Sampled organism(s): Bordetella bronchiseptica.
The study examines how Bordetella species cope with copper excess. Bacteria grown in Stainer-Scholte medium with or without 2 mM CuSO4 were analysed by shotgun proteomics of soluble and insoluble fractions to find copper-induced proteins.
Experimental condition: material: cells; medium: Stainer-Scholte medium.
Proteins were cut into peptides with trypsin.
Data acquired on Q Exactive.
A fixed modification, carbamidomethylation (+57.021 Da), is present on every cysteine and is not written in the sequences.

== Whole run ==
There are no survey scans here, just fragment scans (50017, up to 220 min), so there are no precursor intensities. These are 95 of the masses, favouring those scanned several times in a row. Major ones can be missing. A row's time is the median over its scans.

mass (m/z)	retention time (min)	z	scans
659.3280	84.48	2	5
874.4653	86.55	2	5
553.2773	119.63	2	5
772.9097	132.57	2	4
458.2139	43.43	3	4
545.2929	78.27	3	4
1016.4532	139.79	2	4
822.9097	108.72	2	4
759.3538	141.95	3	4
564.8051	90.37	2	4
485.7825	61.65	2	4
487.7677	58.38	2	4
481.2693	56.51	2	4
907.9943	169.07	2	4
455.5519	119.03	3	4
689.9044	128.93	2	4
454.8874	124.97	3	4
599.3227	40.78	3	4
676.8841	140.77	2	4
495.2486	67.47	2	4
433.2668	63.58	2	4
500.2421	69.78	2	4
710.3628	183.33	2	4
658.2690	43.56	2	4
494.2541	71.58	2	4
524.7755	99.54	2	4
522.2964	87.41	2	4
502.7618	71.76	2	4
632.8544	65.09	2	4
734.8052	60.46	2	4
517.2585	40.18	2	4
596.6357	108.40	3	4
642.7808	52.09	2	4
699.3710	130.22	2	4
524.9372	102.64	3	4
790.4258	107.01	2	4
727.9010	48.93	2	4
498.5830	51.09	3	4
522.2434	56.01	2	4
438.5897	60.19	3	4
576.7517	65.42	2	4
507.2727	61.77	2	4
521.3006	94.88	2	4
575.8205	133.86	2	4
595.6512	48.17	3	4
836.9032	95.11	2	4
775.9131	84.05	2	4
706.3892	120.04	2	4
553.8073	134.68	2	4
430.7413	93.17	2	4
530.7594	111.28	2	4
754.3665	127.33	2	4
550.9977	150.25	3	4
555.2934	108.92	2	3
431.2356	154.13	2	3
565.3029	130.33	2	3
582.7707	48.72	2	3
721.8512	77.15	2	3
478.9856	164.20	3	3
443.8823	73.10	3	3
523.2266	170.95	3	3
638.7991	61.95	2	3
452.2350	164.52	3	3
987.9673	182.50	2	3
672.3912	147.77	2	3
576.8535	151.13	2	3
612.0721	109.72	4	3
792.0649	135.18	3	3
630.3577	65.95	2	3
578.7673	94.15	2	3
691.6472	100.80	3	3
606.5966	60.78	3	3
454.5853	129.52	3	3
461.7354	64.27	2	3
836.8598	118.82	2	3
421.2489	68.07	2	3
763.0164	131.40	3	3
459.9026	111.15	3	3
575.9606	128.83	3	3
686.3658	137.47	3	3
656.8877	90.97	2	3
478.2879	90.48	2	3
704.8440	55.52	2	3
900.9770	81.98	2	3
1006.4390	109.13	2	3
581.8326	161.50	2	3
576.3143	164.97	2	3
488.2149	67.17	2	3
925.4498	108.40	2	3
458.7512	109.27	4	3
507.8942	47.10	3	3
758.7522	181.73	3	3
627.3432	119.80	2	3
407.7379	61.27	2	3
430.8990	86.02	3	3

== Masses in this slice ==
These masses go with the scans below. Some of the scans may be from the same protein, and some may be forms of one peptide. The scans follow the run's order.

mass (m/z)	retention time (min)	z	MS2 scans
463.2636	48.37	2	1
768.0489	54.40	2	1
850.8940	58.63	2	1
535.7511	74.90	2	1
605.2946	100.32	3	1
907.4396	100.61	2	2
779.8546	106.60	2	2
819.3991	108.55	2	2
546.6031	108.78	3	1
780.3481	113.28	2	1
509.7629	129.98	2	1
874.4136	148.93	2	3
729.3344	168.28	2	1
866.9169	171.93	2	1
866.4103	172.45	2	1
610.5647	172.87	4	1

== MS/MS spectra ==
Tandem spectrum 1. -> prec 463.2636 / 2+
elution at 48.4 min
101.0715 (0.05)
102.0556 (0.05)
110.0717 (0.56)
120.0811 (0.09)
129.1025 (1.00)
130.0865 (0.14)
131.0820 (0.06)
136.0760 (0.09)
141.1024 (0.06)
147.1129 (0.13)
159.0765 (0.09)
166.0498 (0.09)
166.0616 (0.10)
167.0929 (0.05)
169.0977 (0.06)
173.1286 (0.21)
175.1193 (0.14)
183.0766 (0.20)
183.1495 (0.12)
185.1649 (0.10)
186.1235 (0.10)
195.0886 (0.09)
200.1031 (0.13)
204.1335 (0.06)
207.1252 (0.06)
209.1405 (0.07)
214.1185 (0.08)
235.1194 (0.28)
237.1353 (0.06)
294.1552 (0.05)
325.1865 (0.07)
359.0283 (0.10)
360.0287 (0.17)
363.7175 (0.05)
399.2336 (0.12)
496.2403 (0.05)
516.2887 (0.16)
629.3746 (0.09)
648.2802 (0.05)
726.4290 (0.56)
Proposed sequence: AQPLNVQR (very high)
Explained peaks:
101.0715 (0.05) (imm(Q))
102.0556 (0.05) (?)
110.0717 (0.56) (?)
120.0811 (0.09) (?)
129.1025 (1.00) (?)
130.0865 (0.14) (?)
131.0820 (0.06) (?)
136.0760 (0.09) (?)
141.1024 (0.06) (?)
147.1129 (0.13) (?)
159.0765 (0.09) (?)
166.0498 (0.09) (?)
166.0616 (0.10) (?)
167.0929 (0.05) (?)
169.0977 (0.06) (?)
173.1286 (0.21) (?)
175.1193 (0.14) (y1+)
183.0766 (0.20) (b2-NH3+)
183.1495 (0.12) (?)
185.1649 (0.10) (?)
186.1235 (0.10) (?)
195.0886 (0.09) (?)
200.1031 (0.13) (b2+)
204.1335 (0.06) (?)
207.1252 (0.06) (?)
209.1405 (0.07) (?)
214.1185 (0.08) (?)
235.1194 (0.28) (?)
237.1353 (0.06) (?)
294.1552 (0.05) (?)
325.1865 (0.07) (int. PLN)
359.0283 (0.10) (?)
360.0287 (0.17) (?)
363.7175 (0.05) (y6++)
399.2336 (0.12) (?)
496.2403 (0.05) (?)
516.2887 (0.16) (y4+)
629.3746 (0.09) (y5+)
648.2802 (0.05) (?)
726.4290 (0.56) (y6+)

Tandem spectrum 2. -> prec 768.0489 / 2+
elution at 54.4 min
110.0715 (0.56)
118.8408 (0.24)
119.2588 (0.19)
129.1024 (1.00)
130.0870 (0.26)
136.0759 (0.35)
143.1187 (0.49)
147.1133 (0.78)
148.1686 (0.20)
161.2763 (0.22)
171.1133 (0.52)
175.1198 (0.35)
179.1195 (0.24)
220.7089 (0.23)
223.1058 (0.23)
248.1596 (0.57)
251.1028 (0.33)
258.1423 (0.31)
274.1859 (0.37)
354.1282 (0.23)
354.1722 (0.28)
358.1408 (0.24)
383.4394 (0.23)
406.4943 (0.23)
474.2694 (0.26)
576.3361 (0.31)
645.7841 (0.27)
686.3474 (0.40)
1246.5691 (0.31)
Proposed sequence: no confident match

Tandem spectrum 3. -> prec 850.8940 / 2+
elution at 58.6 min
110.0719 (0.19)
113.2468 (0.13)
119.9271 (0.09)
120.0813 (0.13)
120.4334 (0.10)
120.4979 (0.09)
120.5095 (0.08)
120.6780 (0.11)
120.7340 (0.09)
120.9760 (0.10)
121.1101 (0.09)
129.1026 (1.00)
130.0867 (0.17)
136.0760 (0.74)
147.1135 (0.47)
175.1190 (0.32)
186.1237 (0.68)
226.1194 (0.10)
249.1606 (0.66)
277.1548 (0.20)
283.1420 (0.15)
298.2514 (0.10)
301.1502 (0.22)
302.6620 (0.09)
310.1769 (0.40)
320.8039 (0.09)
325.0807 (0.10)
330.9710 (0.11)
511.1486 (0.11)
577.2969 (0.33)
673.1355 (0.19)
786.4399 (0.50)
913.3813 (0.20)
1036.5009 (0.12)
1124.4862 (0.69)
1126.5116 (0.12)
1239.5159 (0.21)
Proposed sequence: YLGKDPNSANTDDYK (high)
Explained peaks:
110.0719 (0.19) (?)
113.2468 (0.13) (?)
119.9271 (0.09) (?)
120.0813 (0.13) (?)
120.4334 (0.10) (?)
120.4979 (0.09) (?)
120.5095 (0.08) (?)
120.6780 (0.11) (?)
120.7340 (0.09) (?)
120.9760 (0.10) (?)
121.1101 (0.09) (?)
129.1026 (1.00) (y1-H2O+)
130.0867 (0.17) (y1-NH3+)
136.0760 (0.74) (imm(Y))
147.1135 (0.47) (y1+)
175.1190 (0.32) (?)
186.1237 (0.68) (int. GK)
226.1194 (0.10) (?)
249.1606 (0.66) (a2+)
277.1548 (0.20) (b2+)
283.1420 (0.15) (?)
298.2514 (0.10) (?)
301.1502 (0.22) (int. GKD)
302.6620 (0.09) (?)
310.1769 (0.40) (y2+)
320.8039 (0.09) (?)
325.0807 (0.10) (?)
330.9710 (0.11) (?)
511.1486 (0.11) (?)
577.2969 (0.33) (b5+)
673.1355 (0.19) (?)
786.4399 (0.50) (?)
913.3813 (0.20) (y8+)
1036.5009 (0.12) (?)
1124.4862 (0.69) (y10+)
1126.5116 (0.12) (?)
1239.5159 (0.21) (y11+)

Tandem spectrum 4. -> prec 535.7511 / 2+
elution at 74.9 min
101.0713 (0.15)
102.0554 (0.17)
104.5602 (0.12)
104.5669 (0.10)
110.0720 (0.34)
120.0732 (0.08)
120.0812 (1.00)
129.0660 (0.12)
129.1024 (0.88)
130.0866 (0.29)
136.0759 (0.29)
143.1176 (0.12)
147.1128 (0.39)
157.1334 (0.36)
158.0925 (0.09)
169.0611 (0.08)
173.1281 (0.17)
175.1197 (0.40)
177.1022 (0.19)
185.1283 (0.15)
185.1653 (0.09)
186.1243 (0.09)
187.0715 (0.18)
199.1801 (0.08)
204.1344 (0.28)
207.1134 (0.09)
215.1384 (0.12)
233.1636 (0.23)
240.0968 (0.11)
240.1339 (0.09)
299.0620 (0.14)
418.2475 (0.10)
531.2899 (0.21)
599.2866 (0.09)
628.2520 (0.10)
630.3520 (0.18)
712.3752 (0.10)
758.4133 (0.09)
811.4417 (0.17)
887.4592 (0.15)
Proposed sequence: unidentified

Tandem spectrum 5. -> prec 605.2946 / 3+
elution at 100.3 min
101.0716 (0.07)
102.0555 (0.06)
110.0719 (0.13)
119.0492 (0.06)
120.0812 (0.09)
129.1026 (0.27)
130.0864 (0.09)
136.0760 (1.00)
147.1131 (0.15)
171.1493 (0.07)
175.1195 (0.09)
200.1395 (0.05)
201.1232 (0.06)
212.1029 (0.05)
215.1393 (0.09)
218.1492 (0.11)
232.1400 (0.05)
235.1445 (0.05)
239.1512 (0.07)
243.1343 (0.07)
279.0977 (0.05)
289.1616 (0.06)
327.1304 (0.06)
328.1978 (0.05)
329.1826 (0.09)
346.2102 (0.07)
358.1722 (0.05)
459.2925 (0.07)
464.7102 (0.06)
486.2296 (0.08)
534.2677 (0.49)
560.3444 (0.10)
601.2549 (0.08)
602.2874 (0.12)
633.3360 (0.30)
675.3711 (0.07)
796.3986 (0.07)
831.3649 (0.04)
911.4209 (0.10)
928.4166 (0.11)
Proposed sequence: VRYDVYDNNDTLQAK (very high)
Explained peaks:
101.0716 (0.07) (imm(Q))
102.0555 (0.06) (?)
110.0719 (0.13) (?)
119.0492 (0.06) (?)
120.0812 (0.09) (?)
129.1026 (0.27) (y1-H2O+)
130.0864 (0.09) (y1-NH3+)
136.0760 (1.00) (imm(Y))
147.1131 (0.15) (y1+)
171.1493 (0.07) (?)
175.1195 (0.09) (?)
200.1395 (0.05) (y2-H2O+)
201.1232 (0.06) (y2-NH3+)
212.1029 (0.05) (?)
215.1393 (0.09) (int. TL)
218.1492 (0.11) (y2+)
232.1400 (0.05) (?)
235.1445 (0.05) (?)
239.1512 (0.07) (b2-NH3+)
243.1343 (0.07) (?)
279.0977 (0.05) (int. YD)
289.1616 (0.06) (?)
327.1304 (0.06) (?)
328.1978 (0.05) (y3-H2O+)
329.1826 (0.09) (y3-NH3+)
346.2102 (0.07) (y3+)
358.1722 (0.05) (?)
459.2925 (0.07) (y4+)
464.7102 (0.06) (?)
486.2296 (0.08) (?)
534.2677 (0.49) (b4+)
560.3444 (0.10) (y5+)
601.2549 (0.08) (?)
602.2874 (0.12) (?)
633.3360 (0.30) (b5+)
675.3711 (0.07) (y6+)
796.3986 (0.07) (b6+)
831.3649 (0.04) (?)
911.4209 (0.10) (b7+)
928.4166 (0.11) (?)

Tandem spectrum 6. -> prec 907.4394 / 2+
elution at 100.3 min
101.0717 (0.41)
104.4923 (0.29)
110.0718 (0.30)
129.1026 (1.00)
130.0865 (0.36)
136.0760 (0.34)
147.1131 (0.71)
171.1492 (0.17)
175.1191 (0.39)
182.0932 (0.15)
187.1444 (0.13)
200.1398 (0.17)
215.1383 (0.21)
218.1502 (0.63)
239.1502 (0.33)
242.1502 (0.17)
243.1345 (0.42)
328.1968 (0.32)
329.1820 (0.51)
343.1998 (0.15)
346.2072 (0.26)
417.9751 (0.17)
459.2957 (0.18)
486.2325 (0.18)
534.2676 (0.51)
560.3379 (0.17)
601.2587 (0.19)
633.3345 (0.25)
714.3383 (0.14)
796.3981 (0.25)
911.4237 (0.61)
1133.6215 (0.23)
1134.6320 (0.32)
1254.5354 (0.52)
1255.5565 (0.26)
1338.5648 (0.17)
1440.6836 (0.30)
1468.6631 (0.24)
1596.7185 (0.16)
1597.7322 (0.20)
The same neutral mass as scan 5, at another charge and at about the same time. Recurring here: that scan's b5+, b6+, b7+, y1+, y2+, y3+, y4+ and y5+.
Proposed sequence: VRYDVYDNNDTLQAK (very high)
Explained peaks:
101.0717 (0.41) (imm(Q))
104.4923 (0.29) (?)
110.0718 (0.30) (?)
129.1026 (1.00) (y1-H2O+)
130.0865 (0.36) (y1-NH3+)
136.0760 (0.34) (imm(Y))
147.1131 (0.71) (y1+)
171.1492 (0.17) (?)
175.1191 (0.39) (?)
182.0932 (0.15) (?)
187.1444 (0.13) (int. TL-CO)
200.1398 (0.17) (y2-H2O+)
215.1383 (0.21) (int. TL)
218.1502 (0.63) (y2+)
239.1502 (0.33) (b2-NH3+)
242.1502 (0.17) (int. LQ)
243.1345 (0.42) (?)
328.1968 (0.32) (y3-H2O+)
329.1820 (0.51) (y3-NH3+)
343.1998 (0.15) (int. TLQ)
346.2072 (0.26) (y3+)
417.9751 (0.17) (?)
459.2957 (0.18) (y4+)
486.2325 (0.18) (?)
534.2676 (0.51) (b4+)
560.3379 (0.17) (y5+)
601.2587 (0.19) (?)
633.3345 (0.25) (b5+)
714.3383 (0.14) (?)
796.3981 (0.25) (b6+)
911.4237 (0.61) (b7+)
1133.6215 (0.23) (?)
1134.6320 (0.32) (?)
1254.5354 (0.52) (b10+)
1255.5565 (0.26) (?)
1338.5648 (0.17) (b11-NH3+)
1440.6836 (0.30) (?)
1468.6631 (0.24) (b12+)
1596.7185 (0.16) (b13+)
1597.7322 (0.20) (b13+ iso1)

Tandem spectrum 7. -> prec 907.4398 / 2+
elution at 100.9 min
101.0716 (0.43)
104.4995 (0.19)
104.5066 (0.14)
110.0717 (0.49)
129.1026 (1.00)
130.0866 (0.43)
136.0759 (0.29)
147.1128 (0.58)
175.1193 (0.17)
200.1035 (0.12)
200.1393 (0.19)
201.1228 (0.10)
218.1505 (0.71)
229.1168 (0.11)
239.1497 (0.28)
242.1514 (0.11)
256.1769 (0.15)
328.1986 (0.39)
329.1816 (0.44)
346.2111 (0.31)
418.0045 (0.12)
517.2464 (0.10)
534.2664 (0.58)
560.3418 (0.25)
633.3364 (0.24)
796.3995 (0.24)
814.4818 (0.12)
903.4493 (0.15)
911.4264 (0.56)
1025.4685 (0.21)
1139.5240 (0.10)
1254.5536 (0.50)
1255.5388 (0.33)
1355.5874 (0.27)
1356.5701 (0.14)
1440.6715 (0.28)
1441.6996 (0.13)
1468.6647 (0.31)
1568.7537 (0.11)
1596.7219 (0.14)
Same precursor as scan 6. Shared peaks include that scan's b7+, b10+, b12+, b13+, y1+, y2+, y3+ and y5+.
Proposed sequence: VRYDVYDNNDTLQAK (very high)
Explained peaks:
101.0716 (0.43) (imm(Q))
104.4995 (0.19) (?)
104.5066 (0.14) (?)
110.0717 (0.49) (?)
129.1026 (1.00) (y1-H2O+)
130.0866 (0.43) (y1-NH3+)
136.0759 (0.29) (imm(Y))
147.1128 (0.58) (y1+)
175.1193 (0.17) (?)
200.1035 (0.12) (int. QA)
200.1393 (0.19) (y2-H2O+)
201.1228 (0.10) (y2-NH3+)
218.1505 (0.71) (y2+)
229.1168 (0.11) (?)
239.1497 (0.28) (b2-NH3+)
242.1514 (0.11) (int. LQ)
256.1769 (0.15) (b2+)
328.1986 (0.39) (y3-H2O+)
329.1816 (0.44) (y3-NH3+)
346.2111 (0.31) (y3+)
418.0045 (0.12) (?)
517.2464 (0.10) (b4-NH3+)
534.2664 (0.58) (b4+)
560.3418 (0.25) (y5+)
633.3364 (0.24) (b5+)
796.3995 (0.24) (b6+)
814.4818 (0.12) (?)
903.4493 (0.15) (y8+)
911.4264 (0.56) (b7+)
1025.4685 (0.21) (b8+)
1139.5240 (0.10) (b9+)
1254.5536 (0.50) (b10+)
1255.5388 (0.33) (?)
1355.5874 (0.27) (b11+)
1356.5701 (0.14) (?)
1440.6715 (0.28) (a12+)
1441.6996 (0.13) (?)
1468.6647 (0.31) (b12+)
1568.7537 (0.11) (?)
1596.7219 (0.14) (b13+)

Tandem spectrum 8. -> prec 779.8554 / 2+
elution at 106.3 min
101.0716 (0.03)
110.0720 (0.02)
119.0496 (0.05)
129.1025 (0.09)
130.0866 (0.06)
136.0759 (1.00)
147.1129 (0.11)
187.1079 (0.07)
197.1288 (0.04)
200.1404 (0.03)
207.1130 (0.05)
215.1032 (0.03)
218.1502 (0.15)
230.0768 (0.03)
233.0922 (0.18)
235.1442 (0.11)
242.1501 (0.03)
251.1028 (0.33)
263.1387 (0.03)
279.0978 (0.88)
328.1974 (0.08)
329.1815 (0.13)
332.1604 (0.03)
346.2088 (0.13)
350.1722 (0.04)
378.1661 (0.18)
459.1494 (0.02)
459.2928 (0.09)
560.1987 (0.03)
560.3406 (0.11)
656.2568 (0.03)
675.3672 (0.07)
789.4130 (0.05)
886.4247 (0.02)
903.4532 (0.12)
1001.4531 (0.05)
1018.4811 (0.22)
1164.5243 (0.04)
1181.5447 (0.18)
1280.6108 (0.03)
Against scan 5, the neutral mass is about 255.17 Da lighter. The peaks in common include scan 5's y1+, y2+, y3+, y4+, y5+ and y6+. Moved by the same mass: that scan's b4+ to 279.0978 (b2+ here), b5+ to 378.1661 (b3+ here), b7+ to 656.2568 (b5+ here).
Proposed sequence: YDVYDNNDTLQAK (very high)
Explained peaks:
101.0716 (0.03) (imm(Q))
110.0720 (0.02) (?)
119.0496 (0.05) (?)
129.1025 (0.09) (y1-H2O+)
130.0866 (0.06) (y1-NH3+)
136.0759 (1.00) (imm(Y))
147.1129 (0.11) (y1+)
187.1079 (0.07) (int. DV-CO)
197.1288 (0.04) (?)
200.1404 (0.03) (y2-H2O+)
207.1130 (0.05) (?)
215.1032 (0.03) (int. DV)
218.1502 (0.15) (y2+)
230.0768 (0.03) (int. DN)
233.0922 (0.18) (?)
235.1442 (0.11) (int. VY-CO)
242.1501 (0.03) (int. LQ)
251.1028 (0.33) (a2+)
263.1387 (0.03) (int. VY)
279.0978 (0.88) (b2+)
328.1974 (0.08) (y3-H2O+)
329.1815 (0.13) (y3-NH3+)
332.1604 (0.03) (?)
346.2088 (0.13) (y3+)
350.1722 (0.04) (a3+)
378.1661 (0.18) (b3+)
459.1494 (0.02) (int. DNND)
459.2928 (0.09) (y4+)
560.1987 (0.03) (?)
560.3406 (0.11) (y5+)
656.2568 (0.03) (b5+)
675.3672 (0.07) (y6+)
789.4130 (0.05) (y7+)
886.4247 (0.02) (y8-NH3+)
903.4532 (0.12) (y8+)
1001.4531 (0.05) (y9-NH3+)
1018.4811 (0.22) (y9+)
1164.5243 (0.04) (y10-NH3+)
1181.5447 (0.18) (y10+)
1280.6108 (0.03) (y11+)

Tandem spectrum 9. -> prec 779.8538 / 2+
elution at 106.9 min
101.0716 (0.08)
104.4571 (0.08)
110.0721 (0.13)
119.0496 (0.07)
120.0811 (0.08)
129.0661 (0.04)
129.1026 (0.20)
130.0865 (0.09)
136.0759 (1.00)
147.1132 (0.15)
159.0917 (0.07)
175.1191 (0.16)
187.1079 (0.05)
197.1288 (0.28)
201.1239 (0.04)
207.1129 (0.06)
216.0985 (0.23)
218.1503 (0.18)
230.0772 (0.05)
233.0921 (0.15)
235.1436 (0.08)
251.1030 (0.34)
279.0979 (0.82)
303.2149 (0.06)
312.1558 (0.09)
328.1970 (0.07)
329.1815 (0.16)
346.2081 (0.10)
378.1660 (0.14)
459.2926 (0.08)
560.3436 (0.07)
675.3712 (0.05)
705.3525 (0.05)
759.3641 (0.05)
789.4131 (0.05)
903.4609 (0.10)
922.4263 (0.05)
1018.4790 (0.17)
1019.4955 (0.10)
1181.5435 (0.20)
Same precursor as scan 8. Recurring here: that scan's y3+, y4+, y5+, y6+, y7+, y8+, y9+ and y10+.
Proposed sequence: YDVYDNNDTLQAK (very high)
Explained peaks:
101.0716 (0.08) (imm(Q))
104.4571 (0.08) (?)
110.0721 (0.13) (?)
119.0496 (0.07) (?)
120.0811 (0.08) (?)
129.0661 (0.04) (?)
129.1026 (0.20) (y1-H2O+)
130.0865 (0.09) (y1-NH3+)
136.0759 (1.00) (imm(Y))
147.1132 (0.15) (y1+)
159.0917 (0.07) (?)
175.1191 (0.16) (?)
187.1079 (0.05) (?)
197.1288 (0.28) (?)
201.1239 (0.04) (y2-NH3+)
207.1129 (0.06) (?)
216.0985 (0.23) (?)
218.1503 (0.18) (y2+)
230.0772 (0.05) (int. DN)
233.0921 (0.15) (?)
235.1436 (0.08) (?)
251.1030 (0.34) (a2+)
279.0979 (0.82) (b2+)
303.2149 (0.06) (?)
312.1558 (0.09) (?)
328.1970 (0.07) (y3-H2O+)
329.1815 (0.16) (y3-NH3+)
346.2081 (0.10) (y3+)
378.1660 (0.14) (b3+)
459.2926 (0.08) (y4+)
560.3436 (0.07) (y5+)
675.3712 (0.05) (y6+)
705.3525 (0.05) (?)
759.3641 (0.05) (?)
789.4131 (0.05) (y7+)
903.4609 (0.10) (y8+)
922.4263 (0.05) (?)
1018.4790 (0.17) (y9+)
1019.4955 (0.10) (?)
1181.5435 (0.20) (y10+)

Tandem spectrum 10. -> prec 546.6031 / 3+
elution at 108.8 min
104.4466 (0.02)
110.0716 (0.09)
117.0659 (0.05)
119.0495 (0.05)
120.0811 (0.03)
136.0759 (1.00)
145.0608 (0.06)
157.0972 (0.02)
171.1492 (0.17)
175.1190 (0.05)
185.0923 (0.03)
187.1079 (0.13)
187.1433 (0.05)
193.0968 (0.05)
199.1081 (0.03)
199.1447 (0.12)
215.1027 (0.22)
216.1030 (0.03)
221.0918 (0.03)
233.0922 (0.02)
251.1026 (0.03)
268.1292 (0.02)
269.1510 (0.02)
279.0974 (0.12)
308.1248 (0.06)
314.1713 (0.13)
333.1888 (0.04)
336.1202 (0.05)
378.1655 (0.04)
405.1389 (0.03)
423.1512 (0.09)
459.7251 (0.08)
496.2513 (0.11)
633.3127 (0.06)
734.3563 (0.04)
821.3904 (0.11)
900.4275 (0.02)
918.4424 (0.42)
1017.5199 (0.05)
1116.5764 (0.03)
Proposed sequence: SGYDVVVPSTHYASR (very high)
Explained peaks:
104.4466 (0.02) (?)
110.0716 (0.09) (imm(H))
117.0659 (0.05) (a2+)
119.0495 (0.05) (?)
120.0811 (0.03) (?)
136.0759 (1.00) (imm(Y))
145.0608 (0.06) (b2+)
157.0972 (0.02) (int. PS-CO)
171.1492 (0.17) (int. VV-CO)
175.1190 (0.05) (y1+)
185.0923 (0.03) (int. PS)
187.1079 (0.13) (int. DV-CO)
187.1433 (0.05) (?)
193.0968 (0.05) (int. GY-CO)
199.1081 (0.03) (?)
199.1447 (0.12) (int. VV)
215.1027 (0.22) (int. DV)
216.1030 (0.03) (?)
221.0918 (0.03) (int. GY)
233.0922 (0.02) (?)
251.1026 (0.03) (int. YD-CO)
268.1292 (0.02) (?)
269.1510 (0.02) (?)
279.0974 (0.12) (int. YD)
308.1248 (0.06) (b3+)
314.1713 (0.13) (int. DVV)
333.1888 (0.04) (y3+)
336.1202 (0.05) (int. GYD)
378.1655 (0.04) (int. YDV)
405.1389 (0.03) (b4-H2O+)
423.1512 (0.09) (b4+)
459.7251 (0.08) (y8++)
496.2513 (0.11) (y4+)
633.3127 (0.06) (y5+)
734.3563 (0.04) (y6+)
821.3904 (0.11) (y7+)
900.4275 (0.02) (y8-H2O+)
918.4424 (0.42) (y8+)
1017.5199 (0.05) (y9+)
1116.5764 (0.03) (y10+)

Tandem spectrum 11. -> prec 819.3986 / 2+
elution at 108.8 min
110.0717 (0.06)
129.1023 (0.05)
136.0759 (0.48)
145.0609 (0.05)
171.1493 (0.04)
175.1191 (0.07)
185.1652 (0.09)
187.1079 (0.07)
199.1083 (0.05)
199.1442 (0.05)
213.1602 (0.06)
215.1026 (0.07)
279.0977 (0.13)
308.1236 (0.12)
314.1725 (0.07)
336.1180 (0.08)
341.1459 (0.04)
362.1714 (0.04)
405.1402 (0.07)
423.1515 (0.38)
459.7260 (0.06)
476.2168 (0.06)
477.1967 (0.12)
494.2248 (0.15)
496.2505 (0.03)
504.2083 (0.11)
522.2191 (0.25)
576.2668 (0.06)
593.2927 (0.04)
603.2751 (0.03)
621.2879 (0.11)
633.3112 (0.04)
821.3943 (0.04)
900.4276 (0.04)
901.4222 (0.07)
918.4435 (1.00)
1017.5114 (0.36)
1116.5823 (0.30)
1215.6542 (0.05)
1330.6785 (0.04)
Same neutral mass as scan 10, in a different charge state and at about the same time. Recurring here: that scan's y1+, y4+, y5+, y7+, y8+, y8++, y9+ and y10+.
Proposed sequence: SGYDVVVPSTHYASR (very high)
Explained peaks:
110.0717 (0.06) (imm(H))
129.1023 (0.05) (?)
136.0759 (0.48) (imm(Y))
145.0609 (0.05) (b2+)
171.1493 (0.04) (int. VV-CO)
175.1191 (0.07) (y1+)
185.1652 (0.09) (?)
187.1079 (0.07) (int. DV-CO)
199.1083 (0.05) (?)
199.1442 (0.05) (int. VV)
213.1602 (0.06) (?)
215.1026 (0.07) (int. DV)
279.0977 (0.13) (int. YD)
308.1236 (0.12) (b3+)
314.1725 (0.07) (int. DVV)
336.1180 (0.08) (int. GYD)
341.1459 (0.04) (?)
362.1714 (0.04) (?)
405.1402 (0.07) (b4-H2O+)
423.1515 (0.38) (b4+)
459.7260 (0.06) (y8++)
476.2168 (0.06) (?)
477.1967 (0.12) (?)
494.2248 (0.15) (a5+)
496.2505 (0.03) (y4+)
504.2083 (0.11) (b5-H2O+)
522.2191 (0.25) (b5+)
576.2668 (0.06) (?)
593.2927 (0.04) (a6+)
603.2751 (0.03) (b6-H2O+)
621.2879 (0.11) (b6+)
633.3112 (0.04) (y5+)
821.3943 (0.04) (y7+)
900.4276 (0.04) (y8-H2O+)
901.4222 (0.07) (y8-NH3+)
918.4435 (1.00) (y8+)
1017.5114 (0.36) (y9+)
1116.5823 (0.30) (y10+)
1215.6542 (0.05) (y11+)
1330.6785 (0.04) (y12+)

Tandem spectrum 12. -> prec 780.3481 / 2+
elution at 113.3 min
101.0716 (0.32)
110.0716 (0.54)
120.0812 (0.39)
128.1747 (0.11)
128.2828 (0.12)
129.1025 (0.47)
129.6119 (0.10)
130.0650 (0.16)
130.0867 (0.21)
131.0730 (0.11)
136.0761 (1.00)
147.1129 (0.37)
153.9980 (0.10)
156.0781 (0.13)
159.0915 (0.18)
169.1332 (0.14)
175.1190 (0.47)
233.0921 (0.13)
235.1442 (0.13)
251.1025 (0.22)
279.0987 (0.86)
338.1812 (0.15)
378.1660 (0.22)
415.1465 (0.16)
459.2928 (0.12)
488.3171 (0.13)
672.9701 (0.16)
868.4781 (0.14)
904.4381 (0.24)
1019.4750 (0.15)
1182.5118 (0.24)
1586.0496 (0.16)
Proposed sequence: YDVYDN(deam)NDTLQAK (low); YDVYDNN(deam)DTLQAK (low)
Too few site-determining ions to place the modification firmly.
Explained peaks, taking the likeliest candidate:
101.0716 (0.32) (imm(Q))
110.0716 (0.54) (?)
120.0812 (0.39) (?)
128.1747 (0.11) (?)
128.2828 (0.12) (?)
129.1025 (0.47) (y1-H2O+)
129.6119 (0.10) (?)
130.0650 (0.16) (?)
130.0867 (0.21) (y1-NH3+)
131.0730 (0.11) (?)
136.0761 (1.00) (imm(Y))
147.1129 (0.37) (y1+)
153.9980 (0.10) (?)
156.0781 (0.13) (?)
159.0915 (0.18) (?)
169.1332 (0.14) (?)
175.1190 (0.47) (?)
233.0921 (0.13) (?)
235.1442 (0.13) (?)
251.1025 (0.22) (a2+)
279.0987 (0.86) (b2+)
338.1812 (0.15) (?)
378.1660 (0.22) (b3+)
415.1465 (0.16) (?)
459.2928 (0.12) (y4+)
488.3171 (0.13) (?)
672.9701 (0.16) (?)
868.4781 (0.14) (?)
904.4381 (0.24) (y8+)
1019.4750 (0.15) (y9+)
1182.5118 (0.24) (?)
1586.0496 (0.16) (?)

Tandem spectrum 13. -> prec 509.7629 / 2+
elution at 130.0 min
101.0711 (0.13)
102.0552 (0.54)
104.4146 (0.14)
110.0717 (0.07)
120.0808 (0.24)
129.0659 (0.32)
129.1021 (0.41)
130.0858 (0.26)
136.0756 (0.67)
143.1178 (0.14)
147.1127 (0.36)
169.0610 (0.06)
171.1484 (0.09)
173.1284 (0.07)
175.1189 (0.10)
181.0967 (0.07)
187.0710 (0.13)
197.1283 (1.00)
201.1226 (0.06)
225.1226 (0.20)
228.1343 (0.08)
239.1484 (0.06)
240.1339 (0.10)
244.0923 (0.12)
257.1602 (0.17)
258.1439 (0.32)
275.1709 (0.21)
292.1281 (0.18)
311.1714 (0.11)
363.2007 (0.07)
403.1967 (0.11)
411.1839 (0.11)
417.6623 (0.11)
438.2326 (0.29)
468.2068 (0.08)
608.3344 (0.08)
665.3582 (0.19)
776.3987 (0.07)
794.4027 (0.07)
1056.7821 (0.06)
Proposed sequence: (pyro)-QIEGGLYQK (very high)
Explained peaks:
101.0711 (0.13) (imm(Q))
102.0552 (0.54) (imm(E))
104.4146 (0.14) (?)
110.0717 (0.07) (?)
120.0808 (0.24) (?)
129.0659 (0.32) (?)
129.1021 (0.41) (y1-H2O+)
130.0858 (0.26) (y1-NH3+)
136.0756 (0.67) (imm(Y))
143.1178 (0.14) (?)
147.1127 (0.36) (y1+)
169.0610 (0.06) (int. EG-H2O)
171.1484 (0.09) (?)
173.1284 (0.07) (?)
175.1189 (0.10) (?)
181.0967 (0.07) (?)
187.0710 (0.13) (int. EG)
197.1283 (1.00) (a2+)
201.1226 (0.06) (?)
225.1226 (0.20) (b2+)
228.1343 (0.08) (int. GGL)
239.1484 (0.06) (?)
240.1339 (0.10) (?)
244.0923 (0.12) (int. EGG)
257.1602 (0.17) (y2-H2O+)
258.1439 (0.32) (y2-NH3+)
275.1709 (0.21) (y2+)
292.1281 (0.18) (int. YQ)
311.1714 (0.11) (?)
363.2007 (0.07) (?)
403.1967 (0.11) (?)
411.1839 (0.11) (b4+)
417.6623 (0.11) (?)
438.2326 (0.29) (y3+)
468.2068 (0.08) (b5+)
608.3344 (0.08) (y5+)
665.3582 (0.19) (y6+)
776.3987 (0.07) (y7-H2O+)
794.4027 (0.07) (y7+)
1056.7821 (0.06) (?)

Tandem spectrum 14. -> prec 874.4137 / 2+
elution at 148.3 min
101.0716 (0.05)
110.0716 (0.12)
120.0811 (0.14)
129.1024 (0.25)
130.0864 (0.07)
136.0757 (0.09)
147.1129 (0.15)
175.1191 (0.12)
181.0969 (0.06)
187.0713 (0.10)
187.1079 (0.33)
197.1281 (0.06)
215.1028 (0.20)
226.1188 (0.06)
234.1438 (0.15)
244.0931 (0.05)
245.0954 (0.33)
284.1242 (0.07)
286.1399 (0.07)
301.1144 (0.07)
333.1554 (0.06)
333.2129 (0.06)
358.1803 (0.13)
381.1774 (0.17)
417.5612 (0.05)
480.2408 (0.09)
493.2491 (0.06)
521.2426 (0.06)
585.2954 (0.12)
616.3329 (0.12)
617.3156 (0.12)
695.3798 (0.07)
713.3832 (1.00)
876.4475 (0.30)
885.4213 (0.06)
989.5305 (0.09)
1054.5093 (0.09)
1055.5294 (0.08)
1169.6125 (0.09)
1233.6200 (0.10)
Proposed sequence: DVADNPM(ox)IYPPADVSK (very high)
Explained peaks:
101.0716 (0.05) (?)
110.0716 (0.12) (?)
120.0811 (0.14) (?)
129.1024 (0.25) (y1-H2O+)
130.0864 (0.07) (y1-NH3+)
136.0757 (0.09) (imm(Y))
147.1129 (0.15) (y1+)
175.1191 (0.12) (?)
181.0969 (0.06) (?)
187.0713 (0.10) (int. AD)
187.1079 (0.33) (a2+)
197.1281 (0.06) (?)
215.1028 (0.20) (b2+)
226.1188 (0.06) (?)
234.1438 (0.15) (y2+)
244.0931 (0.05) (?)
245.0954 (0.33) (int. PM(ox))
284.1242 (0.07) (int. PAD)
286.1399 (0.07) (b3+)
301.1144 (0.07) (int. ADN)
333.1554 (0.06) (?)
333.2129 (0.06) (y3+)
358.1803 (0.13) (int. PM(ox)I)
381.1774 (0.17) (int. PPAD)
417.5612 (0.05) (?)
480.2408 (0.09) (?)
493.2491 (0.06) (?)
521.2426 (0.06) (int. PM(ox)IY)
585.2954 (0.12) (?)
616.3329 (0.12) (y6+)
617.3156 (0.12) (y11++)
695.3798 (0.07) (?)
713.3832 (1.00) (y7+)
876.4475 (0.30) (y8+)
885.4213 (0.06) (?)
989.5305 (0.09) (y9+)
1054.5093 (0.09) (?)
1055.5294 (0.08) (?)
1169.6125 (0.09) (?)
1233.6200 (0.10) (y11+)

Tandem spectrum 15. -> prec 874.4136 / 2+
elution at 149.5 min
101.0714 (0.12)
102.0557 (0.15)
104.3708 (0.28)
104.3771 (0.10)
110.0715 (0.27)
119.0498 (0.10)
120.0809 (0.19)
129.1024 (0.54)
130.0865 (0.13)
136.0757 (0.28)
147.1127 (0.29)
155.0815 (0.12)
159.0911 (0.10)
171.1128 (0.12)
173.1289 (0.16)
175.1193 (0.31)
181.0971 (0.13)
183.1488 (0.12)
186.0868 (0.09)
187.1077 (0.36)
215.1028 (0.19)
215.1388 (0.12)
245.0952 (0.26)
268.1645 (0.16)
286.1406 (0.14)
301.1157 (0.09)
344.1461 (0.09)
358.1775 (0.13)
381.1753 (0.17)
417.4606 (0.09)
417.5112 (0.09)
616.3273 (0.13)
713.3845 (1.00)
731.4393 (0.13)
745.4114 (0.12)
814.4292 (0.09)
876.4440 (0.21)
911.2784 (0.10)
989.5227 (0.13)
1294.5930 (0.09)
Same precursor as scan 14. The peaks in common include scan 14's b2+, b3+, y1+, y6+, y7+, y8+ and y9+.
Proposed sequence: DVADNPM(ox)IYPPADVSK (high)
Explained peaks:
101.0714 (0.12) (?)
102.0557 (0.15) (?)
104.3708 (0.28) (?)
104.3771 (0.10) (?)
110.0715 (0.27) (?)
119.0498 (0.10) (?)
120.0809 (0.19) (?)
129.1024 (0.54) (y1-H2O+)
130.0865 (0.13) (y1-NH3+)
136.0757 (0.28) (imm(Y))
147.1127 (0.29) (y1+)
155.0815 (0.12) (?)
159.0911 (0.10) (?)
171.1128 (0.12) (?)
173.1289 (0.16) (?)
175.1193 (0.31) (?)
181.0971 (0.13) (?)
183.1488 (0.12) (?)
186.0868 (0.09) (?)
187.1077 (0.36) (a2+)
215.1028 (0.19) (b2+)
215.1388 (0.12) (?)
245.0952 (0.26) (?)
268.1645 (0.16) (?)
286.1406 (0.14) (b3+)
301.1157 (0.09) (int. ADN)
344.1461 (0.09) (?)
358.1775 (0.13) (int. PM(ox)I)
381.1753 (0.17) (int. PPAD)
417.4606 (0.09) (?)
417.5112 (0.09) (?)
616.3273 (0.13) (y6+)
713.3845 (1.00) (y7+)
731.4393 (0.13) (?)
745.4114 (0.12) (?)
814.4292 (0.09) (?)
876.4440 (0.21) (y8+)
911.2784 (0.10) (?)
989.5227 (0.13) (y9+)
1294.5930 (0.09) (?)

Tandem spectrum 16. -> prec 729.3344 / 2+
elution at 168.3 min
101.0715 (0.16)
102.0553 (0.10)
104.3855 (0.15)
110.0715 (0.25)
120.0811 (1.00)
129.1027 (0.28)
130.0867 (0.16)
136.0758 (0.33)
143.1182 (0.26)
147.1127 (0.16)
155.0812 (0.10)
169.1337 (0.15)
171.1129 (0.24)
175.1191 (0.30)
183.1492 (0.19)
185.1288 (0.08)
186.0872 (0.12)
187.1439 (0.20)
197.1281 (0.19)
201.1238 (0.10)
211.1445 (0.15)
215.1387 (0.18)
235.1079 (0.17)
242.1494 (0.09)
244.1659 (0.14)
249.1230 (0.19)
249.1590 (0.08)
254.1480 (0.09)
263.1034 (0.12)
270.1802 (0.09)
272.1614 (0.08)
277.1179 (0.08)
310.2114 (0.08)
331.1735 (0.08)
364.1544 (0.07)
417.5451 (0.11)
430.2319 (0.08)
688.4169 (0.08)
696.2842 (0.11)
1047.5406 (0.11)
Proposed sequence: none found

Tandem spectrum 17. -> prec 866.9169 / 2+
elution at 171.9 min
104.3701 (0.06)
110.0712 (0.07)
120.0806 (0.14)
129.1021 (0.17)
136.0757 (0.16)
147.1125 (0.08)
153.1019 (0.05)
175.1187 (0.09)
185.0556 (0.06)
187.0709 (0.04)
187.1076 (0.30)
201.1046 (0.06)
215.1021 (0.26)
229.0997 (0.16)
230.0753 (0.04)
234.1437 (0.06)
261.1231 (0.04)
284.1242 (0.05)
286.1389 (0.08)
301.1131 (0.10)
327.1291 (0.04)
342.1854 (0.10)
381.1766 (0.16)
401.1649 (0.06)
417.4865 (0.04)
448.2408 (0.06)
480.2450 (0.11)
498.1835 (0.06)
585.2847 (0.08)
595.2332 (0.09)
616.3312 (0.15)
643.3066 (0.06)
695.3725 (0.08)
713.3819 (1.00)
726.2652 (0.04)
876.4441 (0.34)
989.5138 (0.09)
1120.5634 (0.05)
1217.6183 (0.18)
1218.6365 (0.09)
Proposed sequence: DVADNPMIYPPADVSK picked at isotope +1 (very high)
Explained peaks:
104.3701 (0.06) (?)
110.0712 (0.07) (?)
120.0806 (0.14) (?)
129.1021 (0.17) (y1-H2O+)
136.0757 (0.16) (imm(Y))
147.1125 (0.08) (y1+)
153.1019 (0.05) (?)
175.1187 (0.09) (?)
185.0556 (0.06) (?)
187.0709 (0.04) (int. AD)
187.1076 (0.30) (a2+)
201.1046 (0.06) (int. PM-CO)
215.1021 (0.26) (b2+)
229.0997 (0.16) (int. PM)
230.0753 (0.04) (int. DN)
234.1437 (0.06) (y2+)
261.1231 (0.04) (int. YP)
284.1242 (0.05) (int. PAD)
286.1389 (0.08) (b3+)
301.1131 (0.10) (int. ADN)
327.1291 (0.04) (int. DNP)
342.1854 (0.10) (int. PMI)
381.1766 (0.16) (int. PPAD)
401.1649 (0.06) (b4+)
417.4865 (0.04) (?)
448.2408 (0.06) (y4+)
480.2450 (0.11) (int. PPADV)
498.1835 (0.06) (b5-NH3+)
585.2847 (0.08) (?)
595.2332 (0.09) (b6-NH3+)
616.3312 (0.15) (y6+)
643.3066 (0.06) (?)
695.3725 (0.08) (y7-H2O+)
713.3819 (1.00) (y7+)
726.2652 (0.04) (?)
876.4441 (0.34) (y8+)
989.5138 (0.09) (?)
1120.5634 (0.05) (y10+)
1217.6183 (0.18) (y11+)
1218.6365 (0.09) (?)

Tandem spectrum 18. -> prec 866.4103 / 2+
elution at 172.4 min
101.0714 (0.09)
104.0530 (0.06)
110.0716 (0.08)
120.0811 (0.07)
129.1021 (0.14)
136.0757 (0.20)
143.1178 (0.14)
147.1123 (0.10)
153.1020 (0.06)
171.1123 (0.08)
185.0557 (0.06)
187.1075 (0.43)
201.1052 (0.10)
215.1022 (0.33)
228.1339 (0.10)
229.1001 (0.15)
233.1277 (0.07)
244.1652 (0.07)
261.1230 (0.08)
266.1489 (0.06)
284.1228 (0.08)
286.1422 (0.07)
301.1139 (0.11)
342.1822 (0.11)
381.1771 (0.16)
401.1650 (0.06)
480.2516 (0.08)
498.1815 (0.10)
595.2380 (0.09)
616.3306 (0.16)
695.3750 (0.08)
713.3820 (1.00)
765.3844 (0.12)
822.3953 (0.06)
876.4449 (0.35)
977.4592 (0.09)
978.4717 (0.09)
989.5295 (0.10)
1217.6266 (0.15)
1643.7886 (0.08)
Against scan 15, the neutral mass is about 16.01 Da lighter. Shared peaks include scan 15's b2+, b3+, y1+, y6+, y7+, y8+ and y9+.
Proposed sequence: DVADNPMIYPPADVSK (high)
Explained peaks:
101.0714 (0.09) (?)
104.0530 (0.06) (imm(M))
110.0716 (0.08) (?)
120.0811 (0.07) (?)
129.1021 (0.14) (y1-H2O+)
136.0757 (0.20) (imm(Y))
143.1178 (0.14) (int. VA-CO)
147.1123 (0.10) (y1+)
153.1020 (0.06) (?)
171.1123 (0.08) (int. VA)
185.0557 (0.06) (?)
187.1075 (0.43) (a2+)
201.1052 (0.10) (int. PM-CO)
215.1022 (0.33) (b2+)
228.1339 (0.10) (?)
229.1001 (0.15) (int. PM)
233.1277 (0.07) (int. YP-CO)
244.1652 (0.07) (?)
261.1230 (0.08) (int. YP)
266.1489 (0.06) (int. PPA)
284.1228 (0.08) (int. PAD)
286.1422 (0.07) (b3+)
301.1139 (0.11) (int. ADN)
342.1822 (0.11) (int. PMI)
381.1771 (0.16) (int. PPAD)
401.1650 (0.06) (b4+)
480.2516 (0.08) (?)
498.1815 (0.10) (b5-NH3+)
595.2380 (0.09) (b6-NH3+)
616.3306 (0.16) (y6+)
695.3750 (0.08) (y7-H2O+)
713.3820 (1.00) (y7+)
765.3844 (0.12) (?)
822.3953 (0.06) (?)
876.4449 (0.35) (y8+)
977.4592 (0.09) (?)
978.4717 (0.09) (?)
989.5295 (0.10) (y9+)
1217.6266 (0.15) (y11+)
1643.7886 (0.08) (?)

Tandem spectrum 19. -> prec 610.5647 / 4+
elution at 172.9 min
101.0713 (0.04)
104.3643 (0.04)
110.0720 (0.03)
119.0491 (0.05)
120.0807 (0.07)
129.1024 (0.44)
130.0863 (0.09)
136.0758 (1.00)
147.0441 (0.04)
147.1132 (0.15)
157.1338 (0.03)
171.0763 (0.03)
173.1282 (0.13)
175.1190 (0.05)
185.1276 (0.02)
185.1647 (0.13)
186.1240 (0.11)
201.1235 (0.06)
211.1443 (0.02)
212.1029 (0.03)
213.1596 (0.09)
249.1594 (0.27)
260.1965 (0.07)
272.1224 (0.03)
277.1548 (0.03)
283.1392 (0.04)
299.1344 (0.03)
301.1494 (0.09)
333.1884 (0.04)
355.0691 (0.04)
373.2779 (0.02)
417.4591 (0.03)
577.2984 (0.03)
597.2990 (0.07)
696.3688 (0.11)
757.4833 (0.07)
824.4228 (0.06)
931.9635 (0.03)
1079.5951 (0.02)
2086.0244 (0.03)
Against scan 3, the neutral mass is about 738.46 Da heavier. Recurring here: scan 3's b2+, b5+ and y1+.
Proposed sequence: YLGKDPNSANTDDYKEALALLK (high)
Explained peaks:
101.0713 (0.04) (?)
104.3643 (0.04) (?)
110.0720 (0.03) (?)
119.0491 (0.05) (?)
120.0807 (0.07) (?)
129.1024 (0.44) (y1-H2O+)
130.0863 (0.09) (y1-NH3+)
136.0758 (1.00) (imm(Y))
147.0441 (0.04) (?)
147.1132 (0.15) (y1+)
157.1338 (0.03) (int. AL-CO)
171.0763 (0.03) (?)
173.1282 (0.13) (?)
175.1190 (0.05) (?)
185.1276 (0.02) (int. AL)
185.1647 (0.13) (?)
186.1240 (0.11) (int. GK)
201.1235 (0.06) (?)
211.1443 (0.02) (?)
212.1029 (0.03) (int. PN)
213.1596 (0.09) (?)
249.1594 (0.27) (a2+)
260.1965 (0.07) (y2+)
272.1224 (0.03) (?)
277.1548 (0.03) (b2+)
283.1392 (0.04) (?)
299.1344 (0.03) (int. PNS)
301.1494 (0.09) (int. GKD)
333.1884 (0.04) (?)
355.0691 (0.04) (?)
373.2779 (0.02) (y3+)
417.4591 (0.03) (?)
577.2984 (0.03) (b5+)
597.2990 (0.07) (?)
696.3688 (0.11) (?)
757.4833 (0.07) (y7+)
824.4228 (0.06) (?)
931.9635 (0.03) (?)
1079.5951 (0.02) (?)
2086.0244 (0.03) (?)

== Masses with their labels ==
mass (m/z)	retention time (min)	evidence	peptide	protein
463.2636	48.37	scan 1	AQPLNVQR	Putrescine-binding periplasmic protein (A0ABR4RJ87)
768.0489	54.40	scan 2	no label	-
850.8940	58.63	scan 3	YLGKDPNSANTDDYK	Putrescine-binding periplasmic protein (A0ABR4RJ87)
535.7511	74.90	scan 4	no label	-
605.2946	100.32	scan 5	VRYDVYDNNDTLQAK	Putrescine-binding periplasmic protein (A0ABR4RJ87)
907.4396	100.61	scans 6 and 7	VRYDVYDNNDTLQAK	Putrescine-binding periplasmic protein (A0ABR4RJ87)
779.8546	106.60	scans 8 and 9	YDVYDNNDTLQAK	Putrescine-binding periplasmic protein (A0ABR4RJ87)
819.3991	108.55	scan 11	SGYDVVVPSTHYASR	Putrescine-binding periplasmic protein (A0ABR4RJ87)
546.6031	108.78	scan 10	SGYDVVVPSTHYASR	Putrescine-binding periplasmic protein (A0ABR4RJ87)
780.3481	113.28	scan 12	YDVYDN(deam)NDTLQAK (site uncertain)	Putrescine-binding periplasmic protein (A0ABR4RJ87)
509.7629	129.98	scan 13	(pyro)-QIEGGLYQK	Putrescine-binding periplasmic protein (A0ABR4RJ87)
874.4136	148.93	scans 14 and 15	DVADNPM(ox)IYPPADVSK	Putrescine-binding periplasmic protein (A0ABR4RJ87)
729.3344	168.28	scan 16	no label	-
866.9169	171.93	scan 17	DVADNPMIYPPADVSK picked at isotope +1	Putrescine-binding periplasmic protein (A0ABR4RJ87)
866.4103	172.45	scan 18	DVADNPMIYPPADVSK	Putrescine-binding periplasmic protein (A0ABR4RJ87)
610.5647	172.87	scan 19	YLGKDPNSANTDDYKEALALLK	Putrescine-binding periplasmic protein (A0ABR4RJ87)

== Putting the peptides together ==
- Scans 1, 3, 5, 6, 7, 8, 9, 10, 11, 12, 13, 14, 15, 17, 18 and 19: 8 peptides of Putrescine-binding periplasmic protein (L490_3270, A0ABR4RJ87). These scans cover residues 73-87, 93-116, 209-230, 343-358 and 365-372 of its 385 residues.